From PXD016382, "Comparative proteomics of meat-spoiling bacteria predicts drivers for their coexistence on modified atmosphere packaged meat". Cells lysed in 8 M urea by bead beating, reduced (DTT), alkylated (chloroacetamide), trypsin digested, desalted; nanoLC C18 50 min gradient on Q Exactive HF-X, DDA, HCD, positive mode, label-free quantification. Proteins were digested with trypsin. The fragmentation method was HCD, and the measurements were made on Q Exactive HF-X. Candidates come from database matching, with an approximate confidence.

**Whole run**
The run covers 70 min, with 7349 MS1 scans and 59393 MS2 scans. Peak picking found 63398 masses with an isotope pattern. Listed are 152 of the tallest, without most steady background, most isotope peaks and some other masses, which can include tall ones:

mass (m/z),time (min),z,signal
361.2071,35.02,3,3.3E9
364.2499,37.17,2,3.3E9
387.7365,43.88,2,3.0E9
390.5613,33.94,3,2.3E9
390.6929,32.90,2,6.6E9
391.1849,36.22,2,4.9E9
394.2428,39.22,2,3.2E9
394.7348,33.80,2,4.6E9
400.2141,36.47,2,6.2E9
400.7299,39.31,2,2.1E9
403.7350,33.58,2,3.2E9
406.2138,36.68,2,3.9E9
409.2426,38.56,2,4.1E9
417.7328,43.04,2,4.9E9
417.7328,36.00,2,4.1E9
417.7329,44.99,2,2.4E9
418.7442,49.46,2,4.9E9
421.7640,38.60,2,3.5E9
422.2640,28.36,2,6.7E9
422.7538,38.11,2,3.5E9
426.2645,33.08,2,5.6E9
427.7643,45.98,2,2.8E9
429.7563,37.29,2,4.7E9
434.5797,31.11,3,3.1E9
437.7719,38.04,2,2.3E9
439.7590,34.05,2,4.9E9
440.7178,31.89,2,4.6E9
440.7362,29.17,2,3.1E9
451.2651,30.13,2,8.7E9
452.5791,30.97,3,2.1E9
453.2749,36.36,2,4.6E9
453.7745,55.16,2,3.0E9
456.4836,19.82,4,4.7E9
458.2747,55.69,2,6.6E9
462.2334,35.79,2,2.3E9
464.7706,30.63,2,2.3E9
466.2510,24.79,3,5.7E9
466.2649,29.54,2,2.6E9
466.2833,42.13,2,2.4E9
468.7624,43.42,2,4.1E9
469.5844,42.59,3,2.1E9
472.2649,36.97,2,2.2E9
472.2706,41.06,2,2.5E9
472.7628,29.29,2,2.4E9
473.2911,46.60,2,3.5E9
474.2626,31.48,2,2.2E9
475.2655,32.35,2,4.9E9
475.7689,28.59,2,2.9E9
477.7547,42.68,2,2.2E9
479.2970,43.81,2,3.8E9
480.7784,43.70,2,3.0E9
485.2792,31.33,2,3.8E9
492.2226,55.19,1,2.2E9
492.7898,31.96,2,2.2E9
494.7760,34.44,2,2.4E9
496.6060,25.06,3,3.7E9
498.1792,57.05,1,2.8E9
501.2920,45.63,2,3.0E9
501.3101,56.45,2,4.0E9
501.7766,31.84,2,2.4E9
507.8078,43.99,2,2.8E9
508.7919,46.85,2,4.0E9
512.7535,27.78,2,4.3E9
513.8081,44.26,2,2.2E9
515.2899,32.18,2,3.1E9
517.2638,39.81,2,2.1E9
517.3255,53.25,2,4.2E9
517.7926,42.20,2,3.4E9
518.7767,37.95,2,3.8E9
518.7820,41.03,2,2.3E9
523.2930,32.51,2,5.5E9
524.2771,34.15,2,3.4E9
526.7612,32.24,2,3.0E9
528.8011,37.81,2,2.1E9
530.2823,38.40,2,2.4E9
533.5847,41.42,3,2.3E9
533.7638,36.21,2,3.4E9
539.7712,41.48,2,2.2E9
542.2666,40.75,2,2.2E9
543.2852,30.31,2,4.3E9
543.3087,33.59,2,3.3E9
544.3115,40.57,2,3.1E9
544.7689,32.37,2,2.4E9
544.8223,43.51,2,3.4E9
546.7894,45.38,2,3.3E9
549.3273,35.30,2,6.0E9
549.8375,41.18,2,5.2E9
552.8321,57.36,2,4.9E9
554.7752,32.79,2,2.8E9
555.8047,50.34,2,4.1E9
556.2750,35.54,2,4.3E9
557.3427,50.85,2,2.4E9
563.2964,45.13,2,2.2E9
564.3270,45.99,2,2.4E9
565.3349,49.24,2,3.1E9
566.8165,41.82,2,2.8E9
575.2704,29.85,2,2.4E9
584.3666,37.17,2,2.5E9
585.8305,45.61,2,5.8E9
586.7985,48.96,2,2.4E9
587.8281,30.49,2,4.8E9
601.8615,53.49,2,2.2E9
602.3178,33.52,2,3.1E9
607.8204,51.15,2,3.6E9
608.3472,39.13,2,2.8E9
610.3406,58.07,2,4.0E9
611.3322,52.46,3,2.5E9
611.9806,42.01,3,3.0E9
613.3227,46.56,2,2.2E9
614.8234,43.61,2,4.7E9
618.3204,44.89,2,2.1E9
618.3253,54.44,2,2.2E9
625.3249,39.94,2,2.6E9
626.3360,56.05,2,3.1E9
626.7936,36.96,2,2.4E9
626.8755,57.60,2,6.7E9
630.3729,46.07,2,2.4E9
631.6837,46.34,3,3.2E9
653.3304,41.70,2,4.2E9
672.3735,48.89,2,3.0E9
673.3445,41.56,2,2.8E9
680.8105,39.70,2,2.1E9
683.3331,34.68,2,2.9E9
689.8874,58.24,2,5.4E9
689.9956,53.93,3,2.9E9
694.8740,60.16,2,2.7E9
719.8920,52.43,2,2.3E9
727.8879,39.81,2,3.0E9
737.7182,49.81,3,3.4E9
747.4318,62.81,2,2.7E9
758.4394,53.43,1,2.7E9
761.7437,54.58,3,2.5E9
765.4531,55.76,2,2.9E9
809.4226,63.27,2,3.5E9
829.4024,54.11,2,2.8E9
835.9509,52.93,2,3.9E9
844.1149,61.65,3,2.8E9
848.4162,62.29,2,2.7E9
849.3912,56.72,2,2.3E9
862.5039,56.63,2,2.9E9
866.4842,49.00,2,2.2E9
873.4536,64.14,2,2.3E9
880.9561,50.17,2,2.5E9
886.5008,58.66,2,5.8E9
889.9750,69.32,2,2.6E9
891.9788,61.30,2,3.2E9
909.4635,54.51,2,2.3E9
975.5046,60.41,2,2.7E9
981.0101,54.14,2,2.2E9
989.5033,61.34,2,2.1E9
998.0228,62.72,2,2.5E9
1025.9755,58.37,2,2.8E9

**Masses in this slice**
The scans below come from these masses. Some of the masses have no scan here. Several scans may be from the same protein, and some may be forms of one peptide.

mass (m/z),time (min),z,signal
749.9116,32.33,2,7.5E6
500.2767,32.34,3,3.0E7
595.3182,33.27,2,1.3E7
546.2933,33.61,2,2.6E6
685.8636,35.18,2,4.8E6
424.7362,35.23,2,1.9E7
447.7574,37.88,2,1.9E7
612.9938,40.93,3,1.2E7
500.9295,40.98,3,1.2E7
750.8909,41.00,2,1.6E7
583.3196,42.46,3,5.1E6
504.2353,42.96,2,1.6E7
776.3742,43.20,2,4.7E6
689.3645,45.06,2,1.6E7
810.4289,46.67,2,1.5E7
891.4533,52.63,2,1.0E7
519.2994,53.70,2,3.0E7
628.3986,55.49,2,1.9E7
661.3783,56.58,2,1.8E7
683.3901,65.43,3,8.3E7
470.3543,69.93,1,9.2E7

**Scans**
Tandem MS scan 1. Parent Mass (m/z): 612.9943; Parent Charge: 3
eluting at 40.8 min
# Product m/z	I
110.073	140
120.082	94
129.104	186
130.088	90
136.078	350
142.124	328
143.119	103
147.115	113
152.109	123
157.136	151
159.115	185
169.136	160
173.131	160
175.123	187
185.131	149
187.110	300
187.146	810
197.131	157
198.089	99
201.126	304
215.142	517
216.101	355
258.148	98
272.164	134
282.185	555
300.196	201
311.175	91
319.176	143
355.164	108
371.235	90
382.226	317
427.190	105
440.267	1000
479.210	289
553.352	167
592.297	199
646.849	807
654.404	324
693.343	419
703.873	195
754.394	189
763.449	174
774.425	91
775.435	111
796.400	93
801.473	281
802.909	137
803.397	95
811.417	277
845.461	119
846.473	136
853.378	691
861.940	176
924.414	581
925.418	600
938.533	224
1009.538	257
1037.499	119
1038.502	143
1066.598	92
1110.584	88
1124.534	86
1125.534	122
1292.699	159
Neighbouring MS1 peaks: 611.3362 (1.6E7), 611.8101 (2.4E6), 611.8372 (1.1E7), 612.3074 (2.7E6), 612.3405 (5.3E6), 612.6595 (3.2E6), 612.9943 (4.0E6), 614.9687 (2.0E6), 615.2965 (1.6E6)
Peak annotations: y1 +R (175.123), y4 +PPA (440.267), y5 +L (553.352), y6 +T (654.404), y7 +F (801.473), y8 +H (938.533), y9 +Q (1066.598), y11 +PE (1292.699), y11^2 (646.849), y12^2 +N (703.873), y13^2 +T (754.394), y14^2 +N (811.417), y15^2 +T (861.940), b2 +LT (215.142), y14-NH3^2 (802.909), b2-H2O (197.131), b3-H2O (311.175), a2 (187.146), internal PEQ (355.164), imm. H (110.073), imm. F (120.082)
Rank 1: LTNTNPEQHFTLPPAR via the M+1 peak (confident)
From: DNA topoisomerase 1 (topA, A0A9Q3XTD4)

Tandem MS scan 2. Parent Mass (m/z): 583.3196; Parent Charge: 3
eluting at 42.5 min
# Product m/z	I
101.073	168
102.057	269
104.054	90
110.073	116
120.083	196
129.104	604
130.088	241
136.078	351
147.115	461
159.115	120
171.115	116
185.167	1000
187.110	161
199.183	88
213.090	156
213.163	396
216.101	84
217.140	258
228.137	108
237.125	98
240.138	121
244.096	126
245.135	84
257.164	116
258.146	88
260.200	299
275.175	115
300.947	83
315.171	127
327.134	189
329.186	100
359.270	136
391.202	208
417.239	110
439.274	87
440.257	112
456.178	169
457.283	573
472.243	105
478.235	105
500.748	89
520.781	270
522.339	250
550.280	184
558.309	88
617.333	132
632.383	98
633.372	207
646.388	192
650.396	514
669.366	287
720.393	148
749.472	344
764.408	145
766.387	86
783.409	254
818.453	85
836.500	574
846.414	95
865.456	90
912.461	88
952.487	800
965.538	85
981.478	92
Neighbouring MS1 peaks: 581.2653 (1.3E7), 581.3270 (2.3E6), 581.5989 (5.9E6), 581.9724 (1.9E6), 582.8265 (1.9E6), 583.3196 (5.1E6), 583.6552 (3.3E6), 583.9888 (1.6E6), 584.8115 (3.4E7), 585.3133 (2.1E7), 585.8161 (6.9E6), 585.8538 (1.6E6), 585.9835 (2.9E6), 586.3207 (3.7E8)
Peak annotations: y1 +K (147.115), y2 +L (260.200), y3 +V (359.270), y4 +Y (522.339), y5 +Q (650.396), y6 +V (749.472), y7 +S (836.500), y8 +E (965.538), b2 +KQ (257.164), b4 +SL (457.283), b6 +PD (669.366), b7 +N (783.409), b8 +E (912.461), y1-H2O (129.104), y1-NH3 (130.088), y5-NH3 (633.372), b2-NH3 (240.138), b2-H2O^2 (120.083), b4-H2O (439.274), b4-NH3 (440.257), b7-NH3 (766.387), b9-H2O (981.478), internal SVQ (315.171), internal PDN (327.134), internal QSL (329.186), internal VQY (391.202), internal PDNE (456.178), internal SVQY (478.235), imm. Q (101.073), imm. E (102.057), imm. Y (136.078)
Rank 1: KQSLPDNESVQYVLK (confident)
From: DNA topoisomerase 1 (topA, A0A9Q3XTD4)
Probably mixed in: IVSTFLNDQK (2+), giving b2 (213.163), y2 (275.175), y5 (617.333), y6 (764.408), y7 (865.456), y8 (952.487)

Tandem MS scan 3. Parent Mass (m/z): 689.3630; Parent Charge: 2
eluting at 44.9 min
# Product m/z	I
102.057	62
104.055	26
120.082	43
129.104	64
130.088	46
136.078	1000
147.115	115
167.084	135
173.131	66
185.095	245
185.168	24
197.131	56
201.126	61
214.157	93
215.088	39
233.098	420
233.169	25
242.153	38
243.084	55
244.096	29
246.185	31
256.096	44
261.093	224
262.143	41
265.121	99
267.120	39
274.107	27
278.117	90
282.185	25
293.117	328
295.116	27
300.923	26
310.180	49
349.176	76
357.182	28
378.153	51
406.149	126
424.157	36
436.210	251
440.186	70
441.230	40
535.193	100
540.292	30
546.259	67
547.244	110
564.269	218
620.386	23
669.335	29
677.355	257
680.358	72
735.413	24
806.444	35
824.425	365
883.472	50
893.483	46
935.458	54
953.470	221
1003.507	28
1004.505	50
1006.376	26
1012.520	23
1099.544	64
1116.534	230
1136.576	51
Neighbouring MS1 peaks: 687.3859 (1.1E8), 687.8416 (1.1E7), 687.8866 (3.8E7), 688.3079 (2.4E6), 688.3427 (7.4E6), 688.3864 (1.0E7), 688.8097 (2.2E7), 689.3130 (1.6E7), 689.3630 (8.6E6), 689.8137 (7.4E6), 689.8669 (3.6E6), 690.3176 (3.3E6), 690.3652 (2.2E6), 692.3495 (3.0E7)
Peak annotations: y1 +K (147.115), y2 +V (246.185), y5 +FNI (620.386), y6 +D (735.413), y7 +A (806.444), y8 +S (893.483), y10 +DQ (1136.576), b2 +QI (242.153), b3 +D (357.182), y1-H2O (129.104), y1-NH3 (130.088), a2 (214.157), prec-H2O^2 (680.358), imm. F (120.082)
Rank 1: QIDQSADFNIVK (fairly confident)
From: DNA topoisomerase 1 (topA, A0A9Q3XTD4)
Probably mixed in: EMYEFIQSSDK (2+), giving b2 (261.093), y2 (262.143), y3 (349.176), b3 (424.157), y4 (436.210), y5 (564.269), y6 (677.355), y7 (824.425), y8 (953.470), y9 (1116.534)

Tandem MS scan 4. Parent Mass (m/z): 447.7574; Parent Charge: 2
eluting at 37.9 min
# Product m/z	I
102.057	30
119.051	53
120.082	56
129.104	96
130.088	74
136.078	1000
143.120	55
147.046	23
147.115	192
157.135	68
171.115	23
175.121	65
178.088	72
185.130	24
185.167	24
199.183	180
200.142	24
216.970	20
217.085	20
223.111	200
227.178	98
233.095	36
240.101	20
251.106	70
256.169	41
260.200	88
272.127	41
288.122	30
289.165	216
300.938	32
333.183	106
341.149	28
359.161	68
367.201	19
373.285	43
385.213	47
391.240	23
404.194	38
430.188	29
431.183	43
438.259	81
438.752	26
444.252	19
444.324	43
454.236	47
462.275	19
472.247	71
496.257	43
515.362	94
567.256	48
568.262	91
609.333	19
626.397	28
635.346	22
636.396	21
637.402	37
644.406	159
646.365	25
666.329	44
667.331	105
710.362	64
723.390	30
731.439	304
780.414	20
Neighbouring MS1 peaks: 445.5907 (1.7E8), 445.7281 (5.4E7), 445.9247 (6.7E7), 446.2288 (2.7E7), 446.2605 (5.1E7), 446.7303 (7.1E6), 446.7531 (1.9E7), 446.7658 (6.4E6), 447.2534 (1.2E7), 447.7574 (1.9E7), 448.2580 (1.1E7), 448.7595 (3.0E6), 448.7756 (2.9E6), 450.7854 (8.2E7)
Peak annotations: y1 +K (147.115), y2 +I (260.200), y3 +L (373.285), y4 +A (444.324), y5 +A (515.362), y6 +E (644.406), y7 +S (731.439), b2 +YS (251.106), y1-H2O (129.104), y1-NH3 (130.088), y6-H2O (626.397), b2-H2O (233.095), a2 (223.111), prec-H2O^2 (438.752), internal AL-CO (157.135), internal AL (185.130), internal LI-CO (199.183), internal SE (217.085), internal LI (227.178), internal AAL (256.169), internal EAA (272.127), internal SEA (288.122), internal SEAA (359.161), internal EAAL (385.213), imm. E (102.057), imm. Y (136.078)
Rank 1: YSEAALIK (confident)
From: DNA topoisomerase 1 (topA, A0A9Q3XTD4)

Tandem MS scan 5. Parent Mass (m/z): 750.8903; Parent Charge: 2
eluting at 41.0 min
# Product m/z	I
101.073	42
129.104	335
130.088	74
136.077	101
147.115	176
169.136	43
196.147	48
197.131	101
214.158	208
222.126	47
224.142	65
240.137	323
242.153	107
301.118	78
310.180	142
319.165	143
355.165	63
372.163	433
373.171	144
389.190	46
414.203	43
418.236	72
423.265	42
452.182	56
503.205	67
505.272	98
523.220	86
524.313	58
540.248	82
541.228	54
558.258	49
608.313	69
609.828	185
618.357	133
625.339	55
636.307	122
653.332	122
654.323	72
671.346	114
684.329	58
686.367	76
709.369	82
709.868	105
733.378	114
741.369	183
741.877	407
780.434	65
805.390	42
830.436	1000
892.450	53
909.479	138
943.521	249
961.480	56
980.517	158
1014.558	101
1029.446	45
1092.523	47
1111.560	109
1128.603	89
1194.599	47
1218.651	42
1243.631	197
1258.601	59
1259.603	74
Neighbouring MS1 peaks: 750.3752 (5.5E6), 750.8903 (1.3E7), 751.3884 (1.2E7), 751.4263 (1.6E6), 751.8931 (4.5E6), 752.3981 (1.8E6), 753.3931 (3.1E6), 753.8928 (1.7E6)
Peak annotations: y1 +K (147.115), y3 +GD (319.165), y4 +V (418.236), y5 +S (505.272), y6 +L (618.357), y7 +D (733.378), y8 +P (830.436), y9 +L (943.521), y10 +A (1014.558), y11 +N (1128.603), y12 +D (1243.631), y13^2 +K (686.367), b5 (558.258), b6 +L (671.346), y1-H2O (129.104), y1-NH3 (130.088), b2-H2O (240.137), b3-H2O (355.165), b5-H2O (540.248), b5-NH3 (541.228), b6-H2O (653.332), b6-NH3 (654.323), prec-H2O^2 (741.877), internal DNA (301.118), internal DNAL (414.203)
Rank 1: EKDNALPDLSVGDK (confident)
From: DNA topoisomerase 1 (topA, A0A9Q3XTD4)
Probably mixed in: QLM[Oxidation]MAEQQTLYK (2+), giving b2 (242.153), y2 (310.180), b3 (389.190), y3 (423.265), y4 (524.313), y6 (780.434), y7 (909.479), y8 (980.517), y9 (1111.560), y10 (1258.601)

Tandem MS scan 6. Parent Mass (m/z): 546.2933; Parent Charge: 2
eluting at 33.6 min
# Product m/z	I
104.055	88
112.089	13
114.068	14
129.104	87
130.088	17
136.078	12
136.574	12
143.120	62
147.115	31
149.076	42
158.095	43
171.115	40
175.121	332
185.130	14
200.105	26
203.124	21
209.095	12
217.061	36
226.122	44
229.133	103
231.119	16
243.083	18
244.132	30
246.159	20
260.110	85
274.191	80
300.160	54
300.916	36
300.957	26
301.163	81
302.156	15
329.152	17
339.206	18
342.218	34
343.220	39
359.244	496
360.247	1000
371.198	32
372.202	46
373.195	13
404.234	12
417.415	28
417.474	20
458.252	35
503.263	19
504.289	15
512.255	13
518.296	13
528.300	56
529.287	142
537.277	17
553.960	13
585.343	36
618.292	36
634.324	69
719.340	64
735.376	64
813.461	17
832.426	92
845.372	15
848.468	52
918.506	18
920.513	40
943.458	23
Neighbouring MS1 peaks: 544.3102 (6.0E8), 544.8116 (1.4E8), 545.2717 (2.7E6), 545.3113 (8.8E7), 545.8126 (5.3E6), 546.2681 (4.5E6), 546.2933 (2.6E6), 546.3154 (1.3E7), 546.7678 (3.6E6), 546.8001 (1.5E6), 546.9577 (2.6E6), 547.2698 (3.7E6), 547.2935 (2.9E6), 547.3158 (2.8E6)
Peak annotations: y1 +K (147.115), y4 +DQF (537.277), y5 +P (634.324), y6 +T (735.376), y7 +L (848.468), b2 +DK (244.132), b4 +LT (458.252), y1-H2O (129.104), y1-NH3 (130.088), y3-H2O (404.234), b2-H2O (226.122), b3-H2O (339.206)
Rank 1: DKLTPDQFK (fairly confident)
From: DNA topoisomerase 1 (topA, A0A9Q3XTD4)

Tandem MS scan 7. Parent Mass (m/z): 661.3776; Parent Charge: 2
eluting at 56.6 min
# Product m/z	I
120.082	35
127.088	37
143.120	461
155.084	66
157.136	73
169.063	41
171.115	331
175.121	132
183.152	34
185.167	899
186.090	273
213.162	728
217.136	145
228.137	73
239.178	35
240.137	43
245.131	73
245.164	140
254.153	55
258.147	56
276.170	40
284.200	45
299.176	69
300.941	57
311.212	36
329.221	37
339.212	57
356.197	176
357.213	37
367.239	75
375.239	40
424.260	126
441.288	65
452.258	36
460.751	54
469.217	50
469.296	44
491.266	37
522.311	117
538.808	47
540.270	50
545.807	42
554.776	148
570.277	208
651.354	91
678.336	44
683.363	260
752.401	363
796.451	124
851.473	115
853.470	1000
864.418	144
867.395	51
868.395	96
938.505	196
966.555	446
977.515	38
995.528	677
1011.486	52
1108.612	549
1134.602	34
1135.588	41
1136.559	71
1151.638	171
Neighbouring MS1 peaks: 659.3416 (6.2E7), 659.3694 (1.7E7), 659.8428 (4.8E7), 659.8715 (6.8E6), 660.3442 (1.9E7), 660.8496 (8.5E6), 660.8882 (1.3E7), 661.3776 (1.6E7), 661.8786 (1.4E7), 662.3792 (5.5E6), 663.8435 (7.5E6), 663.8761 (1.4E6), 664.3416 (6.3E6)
Peak annotations: y1 +R (175.121), y4 +TYM (570.277), y5 +I (683.363), y6 +L (796.451), y7 +G (853.470), y8 +I (966.555), y10 +GQ (1151.638), b2 +GI (171.115), b3 +G (228.137), b4 +Q (356.197), y9-H2O^2 (538.808), y10-NH3 (1134.602), b5-NH3 (452.258), a2 (143.120), internal IGL (284.200), internal IGQ (299.176)
Rank 1: GIGQIGLITYMR (confident)
From: DNA topoisomerase 1 (topA, A0A9Q3XTD4)
Probably mixed in: LVIGSVTEFVTR (2+), giving b2 (213.162), y2 (276.170), y3 (375.239), y4 (522.311), y5 (651.354), y6 (752.401), y7 (851.473), y8 (938.505), y9 (995.528), y10 (1108.612)

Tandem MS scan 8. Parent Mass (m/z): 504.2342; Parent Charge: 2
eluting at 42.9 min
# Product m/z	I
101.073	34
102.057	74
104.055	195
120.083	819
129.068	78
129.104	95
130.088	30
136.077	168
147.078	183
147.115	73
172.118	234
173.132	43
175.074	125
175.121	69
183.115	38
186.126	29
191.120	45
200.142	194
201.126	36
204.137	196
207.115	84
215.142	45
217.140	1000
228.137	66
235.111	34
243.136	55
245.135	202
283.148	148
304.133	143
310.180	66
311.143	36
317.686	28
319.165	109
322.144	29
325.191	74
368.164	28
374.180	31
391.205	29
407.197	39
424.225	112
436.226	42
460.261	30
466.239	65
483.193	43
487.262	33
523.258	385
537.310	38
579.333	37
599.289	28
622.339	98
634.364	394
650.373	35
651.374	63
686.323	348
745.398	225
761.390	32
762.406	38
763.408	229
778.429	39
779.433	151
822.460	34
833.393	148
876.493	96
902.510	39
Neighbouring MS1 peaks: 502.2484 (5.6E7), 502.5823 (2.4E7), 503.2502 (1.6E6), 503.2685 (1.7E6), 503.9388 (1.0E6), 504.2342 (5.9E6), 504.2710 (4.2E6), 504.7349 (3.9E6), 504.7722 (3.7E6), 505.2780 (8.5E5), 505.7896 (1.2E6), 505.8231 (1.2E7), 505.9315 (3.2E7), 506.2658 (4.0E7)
Peak annotations: y1 +K (147.115), y2 +G (204.137), y3 +D (319.165), y4 +F (466.239), y5 +G (523.258), y6 +Y (686.323), y7 +F (833.393), b2 +SS (175.074), b3 +F (322.144), y1-H2O (129.104), y1-NH3 (130.088), y2-H2O (186.126), b3-H2O (304.133), a2 (147.078), internal FYG (368.164), internal YGFD (483.193), imm. F (120.083), imm. Y (136.077)
Rank 1: SSFYGFDGK (confident)
From: DNA topoisomerase 1 (topA, A0A9Q3XTD4)
Probably mixed in: MIEPLNYK (2+), giving b2 (245.135), y2 (310.180), b3 (374.180), y3 (424.225), y4 (537.310), y5 (634.364), y6 (763.408), y7 (876.493)

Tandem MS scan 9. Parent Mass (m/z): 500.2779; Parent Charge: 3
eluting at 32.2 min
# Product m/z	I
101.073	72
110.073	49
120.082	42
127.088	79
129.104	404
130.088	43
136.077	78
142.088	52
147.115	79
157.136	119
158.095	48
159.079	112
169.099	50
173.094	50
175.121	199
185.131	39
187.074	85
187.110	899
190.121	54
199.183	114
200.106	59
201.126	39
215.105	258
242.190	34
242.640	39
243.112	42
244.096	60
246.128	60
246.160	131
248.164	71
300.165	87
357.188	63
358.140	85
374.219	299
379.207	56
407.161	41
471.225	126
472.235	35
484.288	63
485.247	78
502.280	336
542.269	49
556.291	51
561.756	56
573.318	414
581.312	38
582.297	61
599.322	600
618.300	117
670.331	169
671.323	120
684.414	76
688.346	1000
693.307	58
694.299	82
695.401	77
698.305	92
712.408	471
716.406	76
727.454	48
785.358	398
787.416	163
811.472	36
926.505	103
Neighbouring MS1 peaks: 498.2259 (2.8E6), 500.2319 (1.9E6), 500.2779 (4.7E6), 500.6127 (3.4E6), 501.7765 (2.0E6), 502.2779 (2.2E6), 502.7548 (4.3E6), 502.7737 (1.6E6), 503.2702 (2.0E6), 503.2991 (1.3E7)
Peak annotations: y1 +R (175.121), y2 +A (246.160), y3 +Q (374.219), y4 +Q (502.280), y5 +A (573.318), y6 +D (688.346), y7 +V (787.416), b2 +KI (242.190), b5 +NQD (599.322), b5^2 (300.165), b6 +L (712.408), b7 +V (811.472), b8 +D (926.505), y1-NH3 (158.095), y5-NH3 (556.291), y6-H2O (670.331), y6-NH3 (671.323), b5-H2O (581.312), b5-NH3 (582.297), a6 (684.414), internal DA-CO (159.079), internal DA (187.074), internal VD-CO (187.110), internal AQ (200.106), internal VD (215.105), internal NQ (243.112), internal QD (244.096), internal NQD (358.140), internal INQD (471.225), imm. Q (101.073)
Rank 1: KINQDLVDAQQAR (confident)
From: DNA topoisomerase 1 (topA, A0A9Q3XTD4)

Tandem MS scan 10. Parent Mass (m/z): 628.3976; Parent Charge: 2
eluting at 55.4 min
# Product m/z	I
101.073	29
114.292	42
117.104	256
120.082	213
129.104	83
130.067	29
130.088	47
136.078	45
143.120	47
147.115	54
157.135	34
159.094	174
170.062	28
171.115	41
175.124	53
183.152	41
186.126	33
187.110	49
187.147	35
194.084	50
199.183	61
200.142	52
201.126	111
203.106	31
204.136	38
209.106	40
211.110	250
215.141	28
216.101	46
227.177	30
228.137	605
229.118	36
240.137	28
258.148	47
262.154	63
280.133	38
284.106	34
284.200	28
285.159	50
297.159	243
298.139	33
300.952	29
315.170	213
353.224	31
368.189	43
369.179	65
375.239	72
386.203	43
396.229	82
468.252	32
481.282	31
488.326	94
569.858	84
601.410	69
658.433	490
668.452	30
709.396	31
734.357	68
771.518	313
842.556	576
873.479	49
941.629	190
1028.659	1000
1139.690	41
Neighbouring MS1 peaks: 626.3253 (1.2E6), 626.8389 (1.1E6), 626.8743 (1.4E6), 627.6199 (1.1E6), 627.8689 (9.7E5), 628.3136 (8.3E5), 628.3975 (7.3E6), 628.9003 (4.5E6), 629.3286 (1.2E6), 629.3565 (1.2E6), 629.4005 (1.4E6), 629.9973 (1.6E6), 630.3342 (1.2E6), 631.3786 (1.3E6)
Peak annotations: y1 +R (175.124), y2 +S (262.154), y3 +I (375.239), y4 +I (488.326), y5 +L (601.410), y6 +G (658.433), y7 +L (771.518), y8 +A (842.556), y9 +V (941.629), y10 +S (1028.659), b2 +VQ (228.137), b3 +S (315.170), y11-NH3 (1139.690), y11-H2O^2 (569.858), b2-NH3 (211.110), b3-H2O (297.159), b4-H2O (396.229), b5-NH3 (468.252), a2 (200.142), internal VA-CO (143.120), internal VA (171.115), internal SV (187.110), internal LI-CO (199.183), internal IS (201.126), internal QS (216.101), internal LI (227.177), internal SVA-H2O (240.137), internal SVA (258.148), internal VAL (284.200), imm. Q (101.073)
Rank 1: VQSVALGLIISR (confident)
From: DNA topoisomerase 1 (topA, A0A9Q3XTD4)

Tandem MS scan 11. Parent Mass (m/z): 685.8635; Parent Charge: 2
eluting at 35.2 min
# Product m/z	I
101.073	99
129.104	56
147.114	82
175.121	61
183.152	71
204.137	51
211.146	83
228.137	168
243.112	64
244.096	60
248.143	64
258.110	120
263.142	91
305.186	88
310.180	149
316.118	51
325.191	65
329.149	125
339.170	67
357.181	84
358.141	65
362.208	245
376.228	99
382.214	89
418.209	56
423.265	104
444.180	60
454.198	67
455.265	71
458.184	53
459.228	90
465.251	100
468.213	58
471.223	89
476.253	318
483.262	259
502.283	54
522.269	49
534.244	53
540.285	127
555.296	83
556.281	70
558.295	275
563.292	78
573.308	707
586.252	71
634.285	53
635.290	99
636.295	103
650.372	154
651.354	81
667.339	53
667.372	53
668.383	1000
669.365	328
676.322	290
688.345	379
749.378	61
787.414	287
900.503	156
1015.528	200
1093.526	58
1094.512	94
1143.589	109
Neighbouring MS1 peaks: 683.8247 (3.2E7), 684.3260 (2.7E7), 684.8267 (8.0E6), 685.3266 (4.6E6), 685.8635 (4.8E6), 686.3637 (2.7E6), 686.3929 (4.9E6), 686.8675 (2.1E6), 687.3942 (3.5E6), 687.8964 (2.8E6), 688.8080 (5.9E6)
Compared with scan 9, this peptide measures about 128.10 Da lighter. Recurring here: scan 9's y1, y4, y6 and y7. Moved by the same mass: that scan's b5 to 471.223 (b4 here).
Peak annotations: y1 +R (175.121), y4 +QQA (502.283), y6 +DA (688.345), y7 +V (787.414), y8 +L (900.503), y9 +D (1015.528), y10 +Q (1143.589), b2 +IN (228.137), b4 +QD (471.223), y10-H2O^2 (563.292), b3-NH3 (339.170), b4-NH3 (454.198), internal QDL (357.181), internal NQD (358.141), imm. Q (101.073)
Rank 1: INQDLVDAQQAR (confident)
From: DNA topoisomerase 1 (topA, A0A9Q3XTD4)

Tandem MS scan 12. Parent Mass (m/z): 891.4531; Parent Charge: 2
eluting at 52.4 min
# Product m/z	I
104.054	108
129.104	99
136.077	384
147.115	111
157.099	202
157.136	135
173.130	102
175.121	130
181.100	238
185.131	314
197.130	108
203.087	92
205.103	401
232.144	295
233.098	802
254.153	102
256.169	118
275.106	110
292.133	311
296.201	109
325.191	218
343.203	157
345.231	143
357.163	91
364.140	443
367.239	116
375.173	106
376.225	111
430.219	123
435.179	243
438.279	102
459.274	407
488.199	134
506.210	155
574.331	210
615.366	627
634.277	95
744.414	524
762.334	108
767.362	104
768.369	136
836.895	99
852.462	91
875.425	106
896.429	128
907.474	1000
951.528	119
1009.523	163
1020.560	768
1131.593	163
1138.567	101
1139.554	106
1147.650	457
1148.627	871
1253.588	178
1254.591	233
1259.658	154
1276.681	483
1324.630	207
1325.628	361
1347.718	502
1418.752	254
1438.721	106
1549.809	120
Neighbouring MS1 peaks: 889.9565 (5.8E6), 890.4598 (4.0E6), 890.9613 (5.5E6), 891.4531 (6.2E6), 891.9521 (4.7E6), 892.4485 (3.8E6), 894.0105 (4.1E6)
Peak annotations: y1 +R (175.121), y2 +G (232.144), y3 +L (345.231), y4 +N (459.274), y6 +GV (615.366), y7 +E (744.414), y8 +Y (907.474), y9 +L (1020.560), y10 +Q (1148.627), y11 +Q (1276.681), y12 +A (1347.718), y13 +A (1418.752), y14 +M (1549.809), b2 +TM (233.098), b3 +M (364.140), b4 +A (435.179), b6 +AQ (634.277), b7 +Q (762.334), b8 +L (875.425), y10-NH3 (1131.593), y11-NH3 (1259.658), a2 (205.103), internal GV-CO (129.104), internal GV (157.099), internal MA (203.087), imm. M (104.054), imm. Y (136.077)
Rank 1: TMMAAQQLYEGVNLGR (confident)
From: DNA topoisomerase 1 (topA, A0A9Q3XTD4)

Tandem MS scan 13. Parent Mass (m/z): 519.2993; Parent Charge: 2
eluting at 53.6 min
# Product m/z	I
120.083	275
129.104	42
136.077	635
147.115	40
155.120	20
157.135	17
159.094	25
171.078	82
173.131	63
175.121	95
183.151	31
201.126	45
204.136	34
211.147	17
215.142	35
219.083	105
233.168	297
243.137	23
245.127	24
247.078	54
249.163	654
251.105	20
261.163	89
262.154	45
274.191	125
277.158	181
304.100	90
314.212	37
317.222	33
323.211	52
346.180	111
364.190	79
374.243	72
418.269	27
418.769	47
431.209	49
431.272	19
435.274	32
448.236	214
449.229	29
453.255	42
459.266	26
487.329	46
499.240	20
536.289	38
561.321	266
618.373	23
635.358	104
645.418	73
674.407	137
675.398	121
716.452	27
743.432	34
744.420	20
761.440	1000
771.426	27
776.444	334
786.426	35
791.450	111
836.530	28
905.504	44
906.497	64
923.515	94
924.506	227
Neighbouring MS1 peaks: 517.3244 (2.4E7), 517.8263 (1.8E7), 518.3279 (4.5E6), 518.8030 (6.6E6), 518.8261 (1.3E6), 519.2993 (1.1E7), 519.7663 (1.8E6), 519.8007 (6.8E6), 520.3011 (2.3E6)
Peak annotations: y1 +R (175.121), y2 +S (262.154), y3 +W (448.236), y4 +I (561.321), y5 +L (674.407), y6 +S (761.440), y7 +Y (924.506), b2 +LY (277.158), b3 +S (364.190), b6 +LIW (776.444), y2-NH3 (245.127), y3-NH3 (431.209), y6-H2O (743.432), y6-NH3 (744.420), y7-H2O (906.497), b3-H2O (346.180), b4-H2O (459.266), a2 (249.163), internal SL-CO (173.131), internal SL (201.126), internal YS (251.105), internal SLI (314.212), imm. Y (136.077), imm. W (159.094)
Rank 1: LYSLIWSR (confident)
From: DNA topoisomerase 1 (topA, A0A9Q3XTD4)

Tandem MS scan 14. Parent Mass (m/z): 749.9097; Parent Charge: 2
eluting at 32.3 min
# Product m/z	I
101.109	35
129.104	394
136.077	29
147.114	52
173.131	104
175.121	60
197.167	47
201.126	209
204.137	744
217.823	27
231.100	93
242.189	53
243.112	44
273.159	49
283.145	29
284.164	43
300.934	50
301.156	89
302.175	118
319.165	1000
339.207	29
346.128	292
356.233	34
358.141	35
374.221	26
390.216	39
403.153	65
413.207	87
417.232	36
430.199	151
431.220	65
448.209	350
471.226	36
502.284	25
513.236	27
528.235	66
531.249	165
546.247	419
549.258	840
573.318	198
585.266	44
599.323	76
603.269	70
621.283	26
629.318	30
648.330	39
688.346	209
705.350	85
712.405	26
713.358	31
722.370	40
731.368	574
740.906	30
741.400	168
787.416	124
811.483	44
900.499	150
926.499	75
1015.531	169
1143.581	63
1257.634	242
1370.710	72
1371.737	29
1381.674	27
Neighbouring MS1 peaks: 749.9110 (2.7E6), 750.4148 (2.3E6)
The same neutral mass as scan 9, in a different charge state and at about the same time. The peaks in common include that scan's b7, b8, y1, y3, y4, y5, y6 and y7.
Peak annotations: y1 +R (175.121), y3 +QA (374.221), y4 +Q (502.284), y5 +A (573.318), y6 +D (688.346), y7 +V (787.416), y8 +L (900.499), y9 +D (1015.531), y10 +Q (1143.581), y11 +N (1257.634), y11^2 (629.318), y12 +I (1370.710), b2 +KI (242.189), b3 +N (356.233), b5 +QD (599.323), b6 +L (712.405), b7 +V (811.483), b8 +D (926.499), b3-NH3 (339.207), a1 (101.109), prec-H2O^2 (740.906), prec-NH3^2 (741.400), internal NQD (358.141), internal INQD (471.226)
Rank 1: KINQDLVDAQQAR (confident)
From: DNA topoisomerase 1 (topA, A0A9Q3XTD4)

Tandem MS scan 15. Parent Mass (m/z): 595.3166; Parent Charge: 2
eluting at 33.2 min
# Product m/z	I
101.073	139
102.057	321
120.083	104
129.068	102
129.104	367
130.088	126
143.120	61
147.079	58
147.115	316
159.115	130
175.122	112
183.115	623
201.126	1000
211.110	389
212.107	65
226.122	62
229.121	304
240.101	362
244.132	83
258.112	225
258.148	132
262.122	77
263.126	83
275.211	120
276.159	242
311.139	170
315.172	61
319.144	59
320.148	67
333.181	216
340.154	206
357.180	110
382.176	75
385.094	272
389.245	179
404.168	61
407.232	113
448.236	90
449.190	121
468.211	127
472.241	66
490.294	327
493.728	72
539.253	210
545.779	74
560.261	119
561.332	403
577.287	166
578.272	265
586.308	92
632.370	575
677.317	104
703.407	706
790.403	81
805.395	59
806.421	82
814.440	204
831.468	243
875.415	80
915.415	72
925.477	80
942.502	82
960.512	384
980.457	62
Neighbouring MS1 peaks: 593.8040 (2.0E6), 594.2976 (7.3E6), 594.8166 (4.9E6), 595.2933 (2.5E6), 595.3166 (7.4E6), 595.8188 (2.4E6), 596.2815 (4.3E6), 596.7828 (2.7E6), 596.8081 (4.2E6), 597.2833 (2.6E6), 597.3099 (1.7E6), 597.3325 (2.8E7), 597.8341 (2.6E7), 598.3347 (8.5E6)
Peak annotations: y1 +K (147.115), y2 +E (276.159), y3 +L (389.245), y4 +T (490.294), y5 +A (561.332), y6 +A (632.370), y7 +A (703.407), y8 +Q (831.468), y9 +E (960.512), b2 +EV (229.121), y1-H2O (129.104), y1-NH3 (130.088), y2-H2O (258.148), y8-NH3 (814.440), y8-H2O^2 (407.232), y9-H2O (942.502), y9-NH3^2 (472.241), b2-H2O (211.110), b3-H2O (340.154), b4-H2O (468.211), b5-H2O (539.253), a1 (102.057), a2 (201.126), prec-NH3^2 (586.308), internal AAT-H2O (226.122), internal EQ-H2O (240.101), internal AAT (244.132), internal EQ (258.112), internal AAAT (315.172), internal VEQ (357.180), imm. Q (101.073)
Rank 1: EVEQAAATLEK via the M+1 peak (confident)
From: DNA topoisomerase 1 (topA, A0A9Q3XTD4)

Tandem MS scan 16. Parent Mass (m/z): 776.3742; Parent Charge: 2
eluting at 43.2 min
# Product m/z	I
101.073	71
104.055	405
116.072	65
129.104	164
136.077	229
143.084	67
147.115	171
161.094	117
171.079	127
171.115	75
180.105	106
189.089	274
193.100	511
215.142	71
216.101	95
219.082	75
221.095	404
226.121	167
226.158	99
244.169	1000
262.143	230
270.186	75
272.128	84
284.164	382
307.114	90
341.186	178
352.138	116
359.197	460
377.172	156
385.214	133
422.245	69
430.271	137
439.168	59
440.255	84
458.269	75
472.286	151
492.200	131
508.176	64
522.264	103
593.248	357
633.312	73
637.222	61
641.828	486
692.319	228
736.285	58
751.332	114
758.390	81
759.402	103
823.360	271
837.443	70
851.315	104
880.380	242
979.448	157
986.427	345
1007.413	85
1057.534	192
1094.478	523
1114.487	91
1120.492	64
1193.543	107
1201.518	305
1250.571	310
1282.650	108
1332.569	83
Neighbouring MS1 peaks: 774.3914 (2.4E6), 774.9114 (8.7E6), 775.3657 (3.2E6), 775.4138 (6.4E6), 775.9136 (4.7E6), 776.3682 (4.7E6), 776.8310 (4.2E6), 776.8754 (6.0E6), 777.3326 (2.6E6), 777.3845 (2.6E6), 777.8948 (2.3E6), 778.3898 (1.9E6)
Peak annotations: y1 +K (147.115), y2 +P (244.169), y4 +YD (522.264), y6 +ND (751.332), y7 +E (880.380), y8 +V (979.448), y9 +D (1094.478), y11 +GV (1250.571), b2 +ST (189.089), b4 +LG (359.197), b5 +V (458.269), b11 (1193.543), y1-H2O (129.104), y2-H2O (226.158), b2-H2O (171.079), b3-H2O (284.164), b4-H2O (341.186), b5-H2O (440.255), a2 (161.094), a5 (430.271), internal LGV (270.186), internal GVD (272.128), internal LGVD (385.214), internal NDYD (508.176), imm. Y (136.077)
Rank 1: STLGVDVENDYDPK (confident)
From: DNA topoisomerase 1 (topA, A0A9Q3XTD4)

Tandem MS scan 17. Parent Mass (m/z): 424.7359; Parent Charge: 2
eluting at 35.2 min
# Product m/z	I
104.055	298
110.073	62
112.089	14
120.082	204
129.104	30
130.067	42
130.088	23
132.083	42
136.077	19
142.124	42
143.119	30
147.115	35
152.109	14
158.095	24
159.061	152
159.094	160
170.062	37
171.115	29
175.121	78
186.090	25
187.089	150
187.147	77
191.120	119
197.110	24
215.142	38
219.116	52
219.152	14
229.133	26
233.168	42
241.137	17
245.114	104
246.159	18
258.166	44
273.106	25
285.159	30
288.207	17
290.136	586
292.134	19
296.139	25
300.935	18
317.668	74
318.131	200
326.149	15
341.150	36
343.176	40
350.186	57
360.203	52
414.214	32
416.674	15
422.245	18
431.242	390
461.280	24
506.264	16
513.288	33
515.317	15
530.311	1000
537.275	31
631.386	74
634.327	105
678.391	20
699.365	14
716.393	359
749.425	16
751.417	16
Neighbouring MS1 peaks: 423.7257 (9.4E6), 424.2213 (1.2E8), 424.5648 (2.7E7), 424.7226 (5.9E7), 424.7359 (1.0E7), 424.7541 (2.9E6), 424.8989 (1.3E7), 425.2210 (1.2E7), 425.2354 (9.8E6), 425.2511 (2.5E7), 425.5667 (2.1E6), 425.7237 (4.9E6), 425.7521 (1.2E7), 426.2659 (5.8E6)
Against scan 6, the neutral mass is about 243.11 Da lighter. Shared peaks include scan 6's y1, y4 and y5. Shifted by that mass: scan 6's b4 to 215.142 (b2 here).
Peak annotations: y1 +K (147.115), y3 +QF (422.245), y4 +D (537.275), y5 +P (634.327), y5^2 (317.668), b2 +LT (215.142), y1-H2O (129.104), y1-NH3 (130.088), a2 (187.147), imm. F (120.082)
Rank 1: LTPDQFK (tentative)
From: DNA topoisomerase 1 (topA, A0A9Q3XTD4), if the peptide is right
Probably mixed in: MWVANAR (2+), giving y1 (175.121), y2 (246.159), b2 (318.131), y3 (360.203), y4 (431.242), y5 (530.311), y6 (716.393)

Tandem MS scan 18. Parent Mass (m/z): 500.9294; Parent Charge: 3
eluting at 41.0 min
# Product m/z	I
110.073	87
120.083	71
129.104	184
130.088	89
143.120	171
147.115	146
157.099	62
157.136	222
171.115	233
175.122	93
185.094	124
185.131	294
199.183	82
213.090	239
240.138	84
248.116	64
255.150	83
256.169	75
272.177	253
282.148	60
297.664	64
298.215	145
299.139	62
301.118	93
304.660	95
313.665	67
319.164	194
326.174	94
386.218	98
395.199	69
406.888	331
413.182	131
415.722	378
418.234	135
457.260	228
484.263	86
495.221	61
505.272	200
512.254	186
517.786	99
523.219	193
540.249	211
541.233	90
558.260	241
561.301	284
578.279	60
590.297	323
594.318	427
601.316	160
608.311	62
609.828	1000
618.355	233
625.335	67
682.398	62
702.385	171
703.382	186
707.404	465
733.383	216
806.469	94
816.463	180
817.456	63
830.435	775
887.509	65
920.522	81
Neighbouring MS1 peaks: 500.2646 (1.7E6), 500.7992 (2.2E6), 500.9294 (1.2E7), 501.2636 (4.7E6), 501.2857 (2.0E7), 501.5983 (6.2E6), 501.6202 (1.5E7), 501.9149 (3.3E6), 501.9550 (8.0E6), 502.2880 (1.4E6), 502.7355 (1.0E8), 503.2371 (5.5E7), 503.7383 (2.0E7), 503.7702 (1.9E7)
Same neutral mass as scan 5, in a different charge state and at about the same time. Shared peaks include scan 5's b5, y1, y3, y4, y5, y6, y7 and y8.
Peak annotations: y1 +K (147.115), y3 +GD (319.164), y4 +V (418.234), y5 +S (505.272), y6 +L (618.355), y7 +D (733.383), y8 +P (830.435), y8^2 (415.722), b5 (558.260), y1-H2O (129.104), y1-NH3 (130.088), b2-H2O (240.138), b5-H2O (540.249), b5-NH3 (541.233), internal DNA (301.118), internal LPD (326.174)
Rank 1: EKDNALPDLSVGDK (confident)
From: DNA topoisomerase 1 (topA, A0A9Q3XTD4)

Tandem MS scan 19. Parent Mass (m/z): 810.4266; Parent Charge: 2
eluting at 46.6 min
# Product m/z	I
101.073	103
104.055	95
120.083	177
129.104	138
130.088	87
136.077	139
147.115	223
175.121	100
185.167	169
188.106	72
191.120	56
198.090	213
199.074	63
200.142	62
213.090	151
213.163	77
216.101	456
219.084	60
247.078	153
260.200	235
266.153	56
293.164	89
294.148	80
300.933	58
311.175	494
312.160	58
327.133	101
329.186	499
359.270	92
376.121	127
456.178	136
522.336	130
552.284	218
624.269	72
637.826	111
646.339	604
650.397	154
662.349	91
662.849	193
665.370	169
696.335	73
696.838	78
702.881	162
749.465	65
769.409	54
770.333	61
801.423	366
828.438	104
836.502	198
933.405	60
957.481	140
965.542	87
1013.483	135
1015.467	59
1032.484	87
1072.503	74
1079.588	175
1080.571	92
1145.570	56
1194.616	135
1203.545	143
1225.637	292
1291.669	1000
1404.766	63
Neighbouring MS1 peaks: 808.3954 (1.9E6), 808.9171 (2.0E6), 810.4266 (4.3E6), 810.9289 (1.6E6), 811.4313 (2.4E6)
Compared with scan 2, this peptide measures about 128.10 Da lighter. Shared peaks include that scan's y1, y2, y3, y4, y5, y6, y7 and y8. Shifted by that mass: scan 2's b4 to 329.186 (b3 here).
Peak annotations: y1 +K (147.115), y2 +L (260.200), y3 +V (359.270), y4 +Y (522.336), y5 +Q (650.397), y6 +V (749.465), y7 +S (836.502), y8 +E (965.542), y9 +N (1079.588), y10 +D (1194.616), y11 +P (1291.669), y11^2 (646.339), y12 +L (1404.766), y12^2 (702.881), b2 +QS (216.101), b3 +L (329.186), y1-H2O (129.104), y1-NH3 (130.088), y11-NH3^2 (637.826), b2-H2O (198.090), b2-NH3 (199.074), b3-H2O (311.175), b3-NH3 (312.160), a1 (101.073), a2 (188.106), prec-H2O^2 (801.423), internal VL-CO (185.167), internal PD (213.090), internal VL (213.163), internal PDN (327.133), internal PDNE (456.178), imm. Y (136.077)
Rank 1: QSLPDNESVQYVLK (confident)
From: DNA topoisomerase 1 (topA, A0A9Q3XTD4)

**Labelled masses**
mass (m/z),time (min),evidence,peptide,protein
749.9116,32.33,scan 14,KINQDLVDAQQAR,topA
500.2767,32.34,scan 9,KINQDLVDAQQAR,topA
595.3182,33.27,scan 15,EVEQAAATLEK via the M+1 peak,topA
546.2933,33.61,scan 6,DKLTPDQFK,topA
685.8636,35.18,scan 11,INQDLVDAQQAR,topA
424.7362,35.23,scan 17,LTPDQFK (uncertain),"topA, if the peptide is right"
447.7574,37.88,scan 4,YSEAALIK,topA
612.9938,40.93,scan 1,LTNTNPEQHFTLPPAR via the M+1 peak,topA
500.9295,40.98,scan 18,EKDNALPDLSVGDK,topA
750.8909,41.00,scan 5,EKDNALPDLSVGDK,topA
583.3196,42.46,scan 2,KQSLPDNESVQYVLK,topA
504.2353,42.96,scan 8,SSFYGFDGK,topA
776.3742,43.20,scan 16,STLGVDVENDYDPK,topA
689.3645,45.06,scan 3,QIDQSADFNIVK,topA
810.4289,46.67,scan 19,QSLPDNESVQYVLK,topA
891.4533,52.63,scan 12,TMMAAQQLYEGVNLGR,topA
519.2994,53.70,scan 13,LYSLIWSR,topA
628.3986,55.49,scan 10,VQSVALGLIISR,topA
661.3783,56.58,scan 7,GIGQIGLITYMR,topA
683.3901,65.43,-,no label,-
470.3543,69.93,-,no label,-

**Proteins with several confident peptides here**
- Scans 1, 2, 3, 4, 5, 6, 7, 8, 9, 10, 11, 12, 13, 14, 15, 16, 18 and 19: 16 peptides of DNA topoisomerase 1 (topA, A0A9Q3XTD4). These scans cover residues 63-76, 150-162, 190-201, 229-264, 298-325, 386-402, 448-461, 464-487 and 577-587 of its 696 residues. Scan 17 may belong here too.